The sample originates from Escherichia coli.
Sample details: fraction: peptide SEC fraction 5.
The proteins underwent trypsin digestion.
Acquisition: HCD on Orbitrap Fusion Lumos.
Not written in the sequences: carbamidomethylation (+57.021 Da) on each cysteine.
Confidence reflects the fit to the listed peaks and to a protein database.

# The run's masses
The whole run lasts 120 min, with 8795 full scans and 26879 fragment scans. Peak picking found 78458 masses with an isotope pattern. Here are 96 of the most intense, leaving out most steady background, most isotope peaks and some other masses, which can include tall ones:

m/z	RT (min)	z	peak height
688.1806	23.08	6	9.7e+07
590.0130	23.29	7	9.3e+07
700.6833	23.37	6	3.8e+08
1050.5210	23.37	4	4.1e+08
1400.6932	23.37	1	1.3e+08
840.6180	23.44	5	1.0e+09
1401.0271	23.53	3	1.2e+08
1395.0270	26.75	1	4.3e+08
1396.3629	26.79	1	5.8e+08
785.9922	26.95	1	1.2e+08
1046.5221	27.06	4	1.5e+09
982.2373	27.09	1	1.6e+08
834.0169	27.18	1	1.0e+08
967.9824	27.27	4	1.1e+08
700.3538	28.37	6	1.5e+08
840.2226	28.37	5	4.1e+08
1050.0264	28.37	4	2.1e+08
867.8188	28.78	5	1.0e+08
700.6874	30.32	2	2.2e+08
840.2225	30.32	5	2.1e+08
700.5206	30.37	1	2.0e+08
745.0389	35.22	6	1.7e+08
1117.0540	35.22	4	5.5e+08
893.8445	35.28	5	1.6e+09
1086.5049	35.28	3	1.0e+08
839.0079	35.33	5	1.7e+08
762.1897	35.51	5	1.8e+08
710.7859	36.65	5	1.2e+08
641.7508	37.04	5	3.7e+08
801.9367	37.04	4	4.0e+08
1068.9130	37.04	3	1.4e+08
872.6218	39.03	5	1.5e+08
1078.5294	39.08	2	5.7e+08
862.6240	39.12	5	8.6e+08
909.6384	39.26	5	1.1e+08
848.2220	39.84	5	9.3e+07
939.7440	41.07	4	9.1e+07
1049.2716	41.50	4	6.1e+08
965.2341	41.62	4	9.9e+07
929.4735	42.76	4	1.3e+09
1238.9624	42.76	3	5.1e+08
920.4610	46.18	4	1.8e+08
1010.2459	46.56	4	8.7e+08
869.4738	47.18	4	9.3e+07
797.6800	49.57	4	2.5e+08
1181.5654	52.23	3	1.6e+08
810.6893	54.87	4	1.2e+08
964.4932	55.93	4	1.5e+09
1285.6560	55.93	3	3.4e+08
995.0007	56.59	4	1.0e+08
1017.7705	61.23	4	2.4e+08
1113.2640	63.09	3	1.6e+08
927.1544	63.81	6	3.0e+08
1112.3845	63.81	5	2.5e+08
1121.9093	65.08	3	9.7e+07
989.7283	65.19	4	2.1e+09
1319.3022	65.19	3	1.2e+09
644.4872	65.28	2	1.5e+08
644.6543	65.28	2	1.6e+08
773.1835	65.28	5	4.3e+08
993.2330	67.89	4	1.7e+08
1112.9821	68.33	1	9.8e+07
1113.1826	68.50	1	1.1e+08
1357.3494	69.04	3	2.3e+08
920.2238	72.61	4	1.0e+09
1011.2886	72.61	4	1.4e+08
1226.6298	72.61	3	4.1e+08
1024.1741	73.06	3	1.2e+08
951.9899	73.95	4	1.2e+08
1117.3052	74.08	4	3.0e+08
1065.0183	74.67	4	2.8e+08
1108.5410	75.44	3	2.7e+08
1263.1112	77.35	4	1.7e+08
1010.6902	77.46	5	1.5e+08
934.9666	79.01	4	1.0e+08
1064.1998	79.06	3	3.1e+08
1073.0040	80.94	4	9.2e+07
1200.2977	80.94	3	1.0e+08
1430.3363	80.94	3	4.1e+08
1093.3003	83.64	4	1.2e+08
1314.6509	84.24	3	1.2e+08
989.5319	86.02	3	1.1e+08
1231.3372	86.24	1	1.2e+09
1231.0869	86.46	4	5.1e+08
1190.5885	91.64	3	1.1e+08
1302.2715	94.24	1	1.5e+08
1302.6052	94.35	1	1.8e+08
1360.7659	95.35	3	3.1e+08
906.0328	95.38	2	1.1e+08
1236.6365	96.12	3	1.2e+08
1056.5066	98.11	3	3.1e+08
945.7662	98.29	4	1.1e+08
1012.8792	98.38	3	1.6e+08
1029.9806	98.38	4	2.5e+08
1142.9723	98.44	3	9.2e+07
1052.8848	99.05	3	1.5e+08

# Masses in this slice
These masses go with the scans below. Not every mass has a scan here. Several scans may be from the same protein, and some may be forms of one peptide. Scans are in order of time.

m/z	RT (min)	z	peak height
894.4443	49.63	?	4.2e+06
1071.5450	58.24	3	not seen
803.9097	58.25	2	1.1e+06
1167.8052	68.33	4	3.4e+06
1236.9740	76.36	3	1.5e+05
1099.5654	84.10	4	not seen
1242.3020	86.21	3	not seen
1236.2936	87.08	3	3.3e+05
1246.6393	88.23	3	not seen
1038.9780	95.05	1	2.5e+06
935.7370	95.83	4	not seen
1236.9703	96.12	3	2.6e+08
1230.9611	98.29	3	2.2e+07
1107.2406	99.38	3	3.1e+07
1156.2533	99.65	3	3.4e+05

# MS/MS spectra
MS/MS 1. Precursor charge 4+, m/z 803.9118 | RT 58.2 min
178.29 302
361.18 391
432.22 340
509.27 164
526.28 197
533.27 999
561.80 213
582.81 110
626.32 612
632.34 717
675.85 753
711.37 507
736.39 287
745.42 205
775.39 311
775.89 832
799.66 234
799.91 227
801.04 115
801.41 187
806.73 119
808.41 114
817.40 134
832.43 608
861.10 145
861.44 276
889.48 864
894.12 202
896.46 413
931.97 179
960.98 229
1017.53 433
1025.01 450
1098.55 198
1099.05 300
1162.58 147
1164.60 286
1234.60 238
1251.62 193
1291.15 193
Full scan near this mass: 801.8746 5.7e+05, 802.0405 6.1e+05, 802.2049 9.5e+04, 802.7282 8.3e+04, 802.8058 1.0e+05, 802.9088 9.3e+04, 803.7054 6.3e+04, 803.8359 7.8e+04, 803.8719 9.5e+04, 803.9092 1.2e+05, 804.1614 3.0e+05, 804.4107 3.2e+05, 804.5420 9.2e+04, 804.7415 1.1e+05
Ranking: {"KHE(+14.02)IISEAEAEVAEIQEQFQSGLVTAGER": 0.25, "KHEIISE(+14.02)AEAEVAEIQEQFQSGLVTAGER": 0.25, "KHEIISEAE(+14.02)AEVAEIQEQFQSGLVTAGER": 0.25, "K(+14.02)HEIISEAEAEVAEIQEQFQSGLVTAGER": 0.05}
Source protein: DNA-directed RNA polymerase subunit beta' (rpoC, P0A8T8)
Peak labels, assuming the first: 361.18 y(3), 432.22 y(4), 533.27 y(5), 632.34 y(6), 745.42 y(7), 889.48 y(9), 1017.53 y(10), 509.27 y(10)^2, 1164.60 y(11), 582.81 y(11)^2, 775.39 y(14)^2, 931.97 y(17)^2, 526.28 b(9)^2, 561.80 b(10)^2, 1251.62 b(11), 626.32 b(11)^2, 675.85 b(12)^2, 711.37 b(13)^2, 775.89 b(14)^2, 832.43 b(15)^2, 896.46 b(16)^2, 960.98 b(17)^2, 1025.01 b(18)^2, 1098.55 b(19)^2, 1162.58 b(20)^2, 1234.60 b(22)^2, 1291.15 b(23)^2, 861.10 b(23)^3, 894.12 b(24)^3, 799.66 parent-17^4, 799.91 parent-17^4+i, 861.44 b(23)^3+i, 1099.05 b(19)^2+i

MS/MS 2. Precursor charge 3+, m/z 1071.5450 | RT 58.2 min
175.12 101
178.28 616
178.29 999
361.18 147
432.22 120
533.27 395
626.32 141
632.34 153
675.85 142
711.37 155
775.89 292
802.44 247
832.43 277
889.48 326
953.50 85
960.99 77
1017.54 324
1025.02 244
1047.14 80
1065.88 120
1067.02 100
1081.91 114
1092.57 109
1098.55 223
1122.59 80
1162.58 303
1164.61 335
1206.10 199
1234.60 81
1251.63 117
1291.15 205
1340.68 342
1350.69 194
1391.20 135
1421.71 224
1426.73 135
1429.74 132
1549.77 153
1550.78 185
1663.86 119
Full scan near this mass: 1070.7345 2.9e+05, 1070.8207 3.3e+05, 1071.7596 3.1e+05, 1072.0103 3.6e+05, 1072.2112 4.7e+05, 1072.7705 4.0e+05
Ranking: {"KHE(+14.02)IISEAEAEVAEIQEQFQSGLVTAGER": 0.25, "KHEIISE(+14.02)AEAEVAEIQEQFQSGLVTAGER": 0.25, "KHEIISEAE(+14.02)AEVAEIQEQFQSGLVTAGER": 0.25, "K(+14.02)HEIISEAEAEVAEIQEQFQSGLVTAGER": 0.05}
Source protein: DNA-directed RNA polymerase subunit beta' (rpoC, P0A8T8)
Peak labels, assuming the first: 175.12 y(1), 361.18 y(3), 432.22 y(4), 533.27 y(5), 632.34 y(6), 802.44 y(8), 889.48 y(9), 1017.54 y(10), 1164.61 y(11), 1549.77 y(14), 1122.59 b(10), 1251.63 b(11), 626.32 b(11)^2, 1350.69 b(12), 675.85 b(12)^2, 711.37 b(13)^2, 1550.78 b(14), 775.89 b(14)^2, 1663.86 b(15), 832.43 b(15)^2, 960.99 b(17)^2, 1025.02 b(18)^2, 1098.55 b(19)^2, 1162.58 b(20)^2, 1206.10 b(21)^2, 1234.60 b(22)^2, 1291.15 b(23)^2, 1340.68 b(24)^2, 1391.20 b(25)^2, 1426.73 b(26)^2, 1065.88 parent-17^3

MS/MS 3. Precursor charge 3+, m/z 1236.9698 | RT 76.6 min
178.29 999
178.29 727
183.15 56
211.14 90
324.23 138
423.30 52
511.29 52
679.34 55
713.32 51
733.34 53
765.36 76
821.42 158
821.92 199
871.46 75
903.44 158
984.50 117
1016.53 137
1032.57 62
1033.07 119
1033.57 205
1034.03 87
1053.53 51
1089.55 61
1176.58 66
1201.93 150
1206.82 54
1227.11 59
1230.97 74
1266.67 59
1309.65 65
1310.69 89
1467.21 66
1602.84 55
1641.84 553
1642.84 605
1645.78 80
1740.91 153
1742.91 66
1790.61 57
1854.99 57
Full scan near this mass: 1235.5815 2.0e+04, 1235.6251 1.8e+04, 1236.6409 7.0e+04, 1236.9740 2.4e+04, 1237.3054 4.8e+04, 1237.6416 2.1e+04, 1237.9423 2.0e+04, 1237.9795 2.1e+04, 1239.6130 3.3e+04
Ranking: {"ALMMSTNNILSPAN(+0.98)GEPIIVPSQDVVLGLYYMTR": 0.30, "ALMMSTNNILSPANGEPIIVPSQ(+0.98)DVVLGLYYMTR": 0.20, "ALMMSTNNILSPANGEPIIVPSQDVVLGLYYMTR via the M+1 peak": 0.05}
Source protein: DNA-directed RNA polymerase subunit beta' (rpoC, P0A8T8), if the peptide is right
Peak labels, assuming the first: 733.34 y(5), 903.44 y(7), 1016.53 y(8), 1641.84 y(14), 821.42 y(14)^2, 1740.91 y(15), 1032.57 y(18)^2, 1310.69 y(24)^2, 1089.55 b(10), 1176.58 b(11), 1230.97 parent-18^3, 324.23 internal-PII, 423.30 internal-PIIV, 821.92 y(14)^2+i, 1033.07 y(18)^2+i, 1033.57 y(18)^2+2i, 1642.84 y(14)+i

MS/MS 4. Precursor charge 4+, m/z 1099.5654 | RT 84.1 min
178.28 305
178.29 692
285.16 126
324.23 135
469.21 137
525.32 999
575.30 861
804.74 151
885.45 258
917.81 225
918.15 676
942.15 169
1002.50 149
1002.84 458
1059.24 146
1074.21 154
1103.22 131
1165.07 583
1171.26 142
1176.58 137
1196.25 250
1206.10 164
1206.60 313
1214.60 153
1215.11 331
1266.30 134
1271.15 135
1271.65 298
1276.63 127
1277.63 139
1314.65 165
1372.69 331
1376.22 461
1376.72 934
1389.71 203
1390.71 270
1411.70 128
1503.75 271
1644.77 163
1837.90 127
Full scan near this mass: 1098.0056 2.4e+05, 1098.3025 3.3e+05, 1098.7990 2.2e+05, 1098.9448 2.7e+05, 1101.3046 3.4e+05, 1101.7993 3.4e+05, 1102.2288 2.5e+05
Ranking: {"ALMMSTNNILSPANGEPIIVPSQDVVLGLYYMTRDCVNAK": 0.60}
Source protein: DNA-directed RNA polymerase subunit beta' (rpoC, P0A8T8), if the peptide is right
Peak labels: 1165.07 y(20)^2, 1214.60 y(21)^2, 1271.15 y(22)^2, 1376.22 y(24)^2, 917.81 y(24)^3, 1176.58 b(11), 1644.77 b(16), 1206.10 y(21)-17^2, 1837.90 b(18)-17, 285.16 internal-VNA, 324.23 internal-PII, 469.21 internal-PANGE, 918.15 y(24)^3+i, 1206.60 y(21)-17^2+i, 1215.11 y(21)^2+i, 1271.65 y(22)^2+i, 1376.72 y(24)^2+i

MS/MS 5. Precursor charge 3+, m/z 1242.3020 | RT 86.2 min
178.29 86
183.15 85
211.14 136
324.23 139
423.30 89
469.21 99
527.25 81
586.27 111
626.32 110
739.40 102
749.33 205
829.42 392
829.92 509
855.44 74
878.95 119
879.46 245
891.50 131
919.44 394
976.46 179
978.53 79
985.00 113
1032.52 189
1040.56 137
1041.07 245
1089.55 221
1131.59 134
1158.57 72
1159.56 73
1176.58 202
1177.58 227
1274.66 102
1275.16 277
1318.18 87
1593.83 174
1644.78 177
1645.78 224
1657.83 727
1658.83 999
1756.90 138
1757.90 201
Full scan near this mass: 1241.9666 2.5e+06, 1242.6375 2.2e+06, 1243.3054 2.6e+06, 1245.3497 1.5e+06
Ranking: {"ALMMSTNNILSPANGEPIIVPSQDVVLGLYYM(+15.99)TR via the M+1 peak": 0.90}
Source protein: DNA-directed RNA polymerase subunit beta' (rpoC, P0A8T8)
Peak labels: 586.27 y(4), 919.44 y(7), 1032.52 y(8), 1131.59 y(9), 1657.83 y(14), 829.42 y(14)^2, 1756.90 y(15), 878.95 y(15)^2, 1040.56 y(18)^2, 1274.66 y(23)^2, 1318.18 y(24)^2, 749.33 b(7), 976.46 b(9), 1089.55 b(10), 1176.58 b(11), 1644.78 b(16), 855.44 y(7)-64, 1593.83 y(14)-64, 1158.57 b(11)-18, 1159.56 b(11)-17, 183.15 internal-PI-28, 211.14 internal-PI, 324.23 internal-PII, 423.30 internal-PIIV, 469.21 internal-PANGE, 527.25 internal-PSQDV, 626.32 internal-PSQDVV, 829.92 y(14)^2+i, 879.46 y(15)^2+i, 1041.07 y(18)^2+i, 1177.58 b(11)+i, 1275.16 y(23)^2+i, 1645.78 b(16)+i, 1658.83 y(14)+i, 1757.90 y(15)+i

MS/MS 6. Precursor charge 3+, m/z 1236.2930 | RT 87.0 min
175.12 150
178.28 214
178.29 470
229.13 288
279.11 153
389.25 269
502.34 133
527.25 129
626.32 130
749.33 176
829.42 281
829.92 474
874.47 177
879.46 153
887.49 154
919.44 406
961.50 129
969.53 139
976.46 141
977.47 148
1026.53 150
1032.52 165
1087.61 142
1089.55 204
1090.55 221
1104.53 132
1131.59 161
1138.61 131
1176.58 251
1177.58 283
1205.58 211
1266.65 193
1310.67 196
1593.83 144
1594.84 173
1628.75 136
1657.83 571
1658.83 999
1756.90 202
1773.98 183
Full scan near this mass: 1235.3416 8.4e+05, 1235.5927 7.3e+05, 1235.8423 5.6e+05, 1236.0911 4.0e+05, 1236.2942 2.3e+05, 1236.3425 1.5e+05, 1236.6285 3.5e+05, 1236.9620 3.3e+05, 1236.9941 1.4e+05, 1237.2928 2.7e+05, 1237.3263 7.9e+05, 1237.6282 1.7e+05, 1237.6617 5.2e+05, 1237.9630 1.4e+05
Ranking: {"ALMMSTNNILSPAN(-17.03)GEPIIVPSQDVVLGLYYM(+15.99)TR": 0.35}
Source protein: DNA-directed RNA polymerase subunit beta' (rpoC, P0A8T8), if the peptide is right
Peak labels: 175.12 y(1), 919.44 y(7), 1032.52 y(8), 1131.59 y(9), 1657.83 y(14), 829.42 y(14)^2, 1756.90 y(15), 749.33 b(7), 976.46 b(9), 1089.55 b(10), 1176.58 b(11), 1593.83 y(14)-64, 527.25 internal-PSQDV, 626.32 internal-PSQDVV, 829.92 y(14)^2+i, 977.47 b(9)+i, 1090.55 b(10)+i, 1177.58 b(11)+i, 1594.84 y(14)-64+i, 1658.83 y(14)+i

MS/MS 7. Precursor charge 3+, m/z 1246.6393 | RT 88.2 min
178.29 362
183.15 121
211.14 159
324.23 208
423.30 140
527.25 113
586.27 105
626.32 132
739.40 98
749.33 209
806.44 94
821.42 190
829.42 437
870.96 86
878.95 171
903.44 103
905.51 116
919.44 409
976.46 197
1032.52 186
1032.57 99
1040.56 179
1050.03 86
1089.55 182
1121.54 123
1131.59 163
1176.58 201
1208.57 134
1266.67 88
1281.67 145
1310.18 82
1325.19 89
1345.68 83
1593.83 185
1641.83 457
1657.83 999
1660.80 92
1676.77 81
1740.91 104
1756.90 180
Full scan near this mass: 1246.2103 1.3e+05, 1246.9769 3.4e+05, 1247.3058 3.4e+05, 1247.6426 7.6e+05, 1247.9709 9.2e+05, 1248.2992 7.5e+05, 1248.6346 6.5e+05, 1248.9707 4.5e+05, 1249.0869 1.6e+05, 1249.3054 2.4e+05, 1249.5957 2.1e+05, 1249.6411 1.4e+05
Ranking: {"ALMMSTNNILSPANGE(+14.02)PIIVPSQDVVLGLYYM(+15.99)TR": 0.35}
Source protein: DNA-directed RNA polymerase subunit beta' (rpoC, P0A8T8), if the peptide is right
Peak labels: 586.27 y(4), 919.44 y(7), 1032.52 y(8), 1131.59 y(9), 1345.68 y(11), 1657.83 y(14), 829.42 y(14)^2, 1756.90 y(15), 878.95 y(15)^2, 1040.56 y(18)^2, 1281.67 y(23)^2, 1325.19 y(24)^2, 749.33 b(7), 976.46 b(9), 1089.55 b(10), 1176.58 b(11), 1593.83 y(29)-18^2, 183.15 internal-PI-28, 211.14 internal-PI, 324.23 internal-PII, 423.30 internal-PIIV, 527.25 internal-PSQDV, 626.32 internal-PSQDVV

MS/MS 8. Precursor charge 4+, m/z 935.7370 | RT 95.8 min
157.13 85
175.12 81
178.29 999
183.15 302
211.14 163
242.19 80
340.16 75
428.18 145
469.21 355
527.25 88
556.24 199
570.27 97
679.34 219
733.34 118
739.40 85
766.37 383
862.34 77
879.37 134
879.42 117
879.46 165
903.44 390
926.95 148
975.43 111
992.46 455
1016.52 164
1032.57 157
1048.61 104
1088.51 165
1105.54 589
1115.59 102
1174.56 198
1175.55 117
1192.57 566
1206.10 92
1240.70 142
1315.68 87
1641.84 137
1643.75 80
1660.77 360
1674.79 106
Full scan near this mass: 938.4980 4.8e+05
Ranking: {"ALMM(+15.99)STNNILSP(+15.99)ANGEPIIVPSQDVVLGLYYMTR": 0.35, "ALM(+15.99)MSTNNILSP(+15.99)ANGEPIIVPSQDVVLGLYYMTR": 0.35, "ALMM(+15.99)STNNILSPANGEP(+15.99)IIVPSQDVVLGLYYMTR": 0.10, "ALM(+15.99)MSTNNILSPANGEP(+15.99)IIVPSQDVVLGLYYMTR": 0.05}
Source protein: DNA-directed RNA polymerase subunit beta' (rpoC, P0A8T8)
Peak labels, assuming the first: 175.12 y(1), 570.27 y(4), 733.34 y(5), 903.44 y(7), 1016.52 y(8), 1115.59 y(9), 1641.84 y(14), 1032.57 y(18)^2, 879.37 b(8), 992.46 b(9), 1105.54 b(10), 1192.57 b(11), 862.34 b(8)-17, 975.43 b(9)-17, 1088.51 b(10)-17, 1174.56 b(11)-18, 1175.55 b(11)-17, 157.13 a(2), 183.15 internal-PI-28, 211.14 internal-PI, 428.18 internal-PSQD, 527.25 internal-PSQDV

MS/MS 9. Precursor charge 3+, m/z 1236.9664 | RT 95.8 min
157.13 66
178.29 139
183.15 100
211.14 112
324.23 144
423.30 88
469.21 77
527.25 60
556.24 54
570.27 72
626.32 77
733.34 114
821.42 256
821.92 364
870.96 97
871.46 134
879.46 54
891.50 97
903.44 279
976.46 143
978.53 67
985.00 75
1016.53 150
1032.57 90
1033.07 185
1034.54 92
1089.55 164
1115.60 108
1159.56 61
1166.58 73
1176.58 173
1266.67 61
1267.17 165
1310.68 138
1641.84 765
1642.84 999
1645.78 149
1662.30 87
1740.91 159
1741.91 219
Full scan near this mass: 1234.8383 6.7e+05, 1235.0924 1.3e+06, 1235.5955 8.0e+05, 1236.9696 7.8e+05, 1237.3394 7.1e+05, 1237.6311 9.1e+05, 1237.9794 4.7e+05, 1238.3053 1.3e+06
Ranking: {"ALMMSTNNILSPAN(+0.98)GEPIIVPSQDVVLGLYYMTR": 0.90}
Source protein: DNA-directed RNA polymerase subunit beta' (rpoC, P0A8T8)
Peak labels: 570.27 y(4), 733.34 y(5), 903.44 y(7), 1016.53 y(8), 1115.60 y(9), 1641.84 y(14), 821.42 y(14)^2, 1740.91 y(15), 870.96 y(15)^2, 1032.57 y(18)^2, 1267.17 y(23)^2, 1310.68 y(24)^2, 976.46 b(9), 1089.55 b(10), 1176.58 b(11), 1159.56 b(11)-17, 157.13 a(2), 183.15 internal-PI-28, 211.14 internal-PI, 324.23 internal-PII, 423.30 internal-PIIV, 527.25 internal-PSQDV, 626.32 internal-PSQDVV, 821.92 y(14)^2+i, 871.46 y(15)^2+i, 1033.07 y(18)^2+i, 1642.84 y(14)+i, 1741.91 y(15)+i

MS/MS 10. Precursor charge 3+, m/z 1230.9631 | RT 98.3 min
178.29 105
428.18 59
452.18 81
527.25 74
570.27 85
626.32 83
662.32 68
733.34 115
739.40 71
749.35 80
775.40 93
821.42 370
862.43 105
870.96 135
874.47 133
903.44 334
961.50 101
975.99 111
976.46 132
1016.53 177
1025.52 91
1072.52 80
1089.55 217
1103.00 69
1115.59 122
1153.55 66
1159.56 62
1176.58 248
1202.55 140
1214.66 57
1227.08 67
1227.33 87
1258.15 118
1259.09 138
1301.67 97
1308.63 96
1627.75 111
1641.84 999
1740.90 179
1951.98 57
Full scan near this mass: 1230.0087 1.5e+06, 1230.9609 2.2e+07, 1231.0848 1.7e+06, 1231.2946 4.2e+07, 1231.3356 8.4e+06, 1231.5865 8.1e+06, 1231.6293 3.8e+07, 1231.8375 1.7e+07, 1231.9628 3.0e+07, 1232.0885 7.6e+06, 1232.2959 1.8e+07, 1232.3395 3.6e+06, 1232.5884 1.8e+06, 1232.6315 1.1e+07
Ranking: {"ALMMSTNNILSPAN(-17.03)GEPIIVPSQDVVLGLYYMTR": 0.35}
Source protein: DNA-directed RNA polymerase subunit beta' (rpoC, P0A8T8), if the peptide is right
Peak labels: 570.27 y(4), 733.34 y(5), 903.44 y(7), 1016.53 y(8), 1115.59 y(9), 1214.66 y(10), 1641.84 y(14), 821.42 y(14)^2, 1740.90 y(15), 870.96 y(15)^2, 1258.15 y(23)^2, 1301.67 y(24)^2, 976.46 b(9), 1089.55 b(10), 1176.58 b(11), 1627.75 b(16), 1072.52 b(10)-17, 1159.56 b(11)-17, 428.18 internal-PSQD, 452.18 internal-PAN(-17.03)GE, 527.25 internal-PSQDV, 626.32 internal-PSQDVV

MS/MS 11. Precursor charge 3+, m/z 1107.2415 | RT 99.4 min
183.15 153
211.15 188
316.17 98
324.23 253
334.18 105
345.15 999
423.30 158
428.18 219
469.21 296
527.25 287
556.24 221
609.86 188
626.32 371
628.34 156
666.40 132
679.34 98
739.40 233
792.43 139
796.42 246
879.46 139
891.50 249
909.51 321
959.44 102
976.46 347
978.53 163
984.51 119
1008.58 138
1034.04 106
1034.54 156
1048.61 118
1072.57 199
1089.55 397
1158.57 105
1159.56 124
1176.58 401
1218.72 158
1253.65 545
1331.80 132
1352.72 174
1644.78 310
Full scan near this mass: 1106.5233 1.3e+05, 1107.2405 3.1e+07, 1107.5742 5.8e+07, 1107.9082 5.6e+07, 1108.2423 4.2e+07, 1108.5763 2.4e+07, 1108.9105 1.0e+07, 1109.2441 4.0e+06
Against scan 9, the neutral mass is about 389.17 Da lighter. The peaks in common include scan 9's b(9), b(10) and b(11).
Ranking: {"ALMMSTNNILSPANGEPIIVPSQDVVLGLYY": 0.90}
Source protein: DNA-directed RNA polymerase subunit beta' (rpoC, P0A8T8)
Peak labels: 345.15 y(2), 628.34 y(5), 1253.65 y(11), 1352.72 y(12), 316.17 b(3), 976.46 b(9), 1089.55 b(10), 1176.58 b(11), 1644.78 b(16), 959.44 b(9)-17, 1158.57 b(11)-18, 1159.56 b(11)-17, 183.15 internal-PI-28, 211.15 internal-PI, 324.23 internal-PII, 334.18 internal-GLY, 423.30 internal-PIIV, 428.18 internal-PSQD, 469.21 internal-PANGE, 527.25 internal-PSQDV, 626.32 internal-PSQDVV

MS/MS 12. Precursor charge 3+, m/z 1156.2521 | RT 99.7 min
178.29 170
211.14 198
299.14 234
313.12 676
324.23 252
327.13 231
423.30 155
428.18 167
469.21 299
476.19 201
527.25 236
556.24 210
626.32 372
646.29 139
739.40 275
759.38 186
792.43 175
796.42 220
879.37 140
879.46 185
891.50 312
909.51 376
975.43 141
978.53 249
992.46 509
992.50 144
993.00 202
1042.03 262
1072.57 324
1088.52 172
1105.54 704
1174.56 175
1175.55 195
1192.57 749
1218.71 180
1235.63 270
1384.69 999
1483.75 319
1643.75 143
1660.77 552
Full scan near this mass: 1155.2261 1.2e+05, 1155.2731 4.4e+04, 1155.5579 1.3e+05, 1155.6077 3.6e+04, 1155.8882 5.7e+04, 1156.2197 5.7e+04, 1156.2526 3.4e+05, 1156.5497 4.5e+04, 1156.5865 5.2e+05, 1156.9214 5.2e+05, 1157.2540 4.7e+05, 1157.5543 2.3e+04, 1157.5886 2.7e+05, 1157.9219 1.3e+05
Ranking: {"ALMM(+15.99)STNNILSPANGEPIIVPSQDVVLGLYYM": 0.50, "ALM(+15.99)MSTNNILSPANGEPIIVPSQDVVLGLYYM": 0.40}
Source protein: DNA-directed RNA polymerase subunit beta' (rpoC, P0A8T8)
Peak labels, assuming the first: 313.12 y(2), 476.19 y(3), 646.29 y(5), 759.38 y(6), 1384.69 y(12), 1483.75 y(13), 879.37 b(8), 992.46 b(9), 1105.54 b(10), 1192.57 b(11), 1660.77 b(16), 975.43 b(9)-17, 1088.52 b(10)-17, 1174.56 b(11)-18, 1175.55 b(11)-17, 1643.75 b(16)-17, 211.14 internal-PI, 299.14 internal-YY-28, 324.23 internal-PII, 327.13 internal-YY, 423.30 internal-PIIV, 428.18 internal-PSQD, 469.21 internal-PANGE, 527.25 internal-PSQDV, 626.32 internal-PSQDVV

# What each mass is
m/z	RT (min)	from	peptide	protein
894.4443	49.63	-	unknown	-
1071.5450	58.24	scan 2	KHE(+14.02)IISEAEAEVAEIQEQFQSGLVTAGER (site uncertain)	rpoC
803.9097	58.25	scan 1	KHE(+14.02)IISEAEAEVAEIQEQFQSGLVTAGER (site uncertain)	rpoC
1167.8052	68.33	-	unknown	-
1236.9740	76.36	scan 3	ALMMSTNNILSPAN(+0.98)GEPIIVPSQDVVLGLYYMTR (only a guess)	rpoC, if the peptide is right
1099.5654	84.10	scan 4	ALMMSTNNILSPANGEPIIVPSQDVVLGLYYMTRDCVNAK (uncertain)	rpoC, if the peptide is right
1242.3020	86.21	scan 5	ALMMSTNNILSPANGEPIIVPSQDVVLGLYYM(+15.99)TR via the M+1 peak	rpoC
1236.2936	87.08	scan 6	ALMMSTNNILSPAN(-17.03)GEPIIVPSQDVVLGLYYM(+15.99)TR (only a guess)	rpoC, if the peptide is right
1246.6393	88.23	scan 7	ALMMSTNNILSPANGE(+14.02)PIIVPSQDVVLGLYYM(+15.99)TR (only a guess)	rpoC, if the peptide is right
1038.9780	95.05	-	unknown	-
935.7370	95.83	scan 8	ALMM(+15.99)STNNILSP(+15.99)ANGEPIIVPSQDVVLGLYYMTR (site uncertain)	rpoC
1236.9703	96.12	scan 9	ALMMSTNNILSPAN(+0.98)GEPIIVPSQDVVLGLYYMTR	rpoC
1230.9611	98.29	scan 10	ALMMSTNNILSPAN(-17.03)GEPIIVPSQDVVLGLYYMTR (only a guess)	rpoC, if the peptide is right
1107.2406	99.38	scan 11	ALMMSTNNILSPANGEPIIVPSQDVVLGLYY	rpoC
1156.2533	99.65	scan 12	ALMM(+15.99)STNNILSPANGEPIIVPSQDVVLGLYYM (site uncertain)	rpoC

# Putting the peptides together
- Scans 1, 2, 5, 8, 9, 11 and 12: 4 peptides of DNA-directed RNA polymerase subunit beta' (rpoC, P0A8T8). These scans cover residues 482-515 and 650-678 of its 1407 residues. Scans 3, 4, 6, 7 and 10 may belong here too.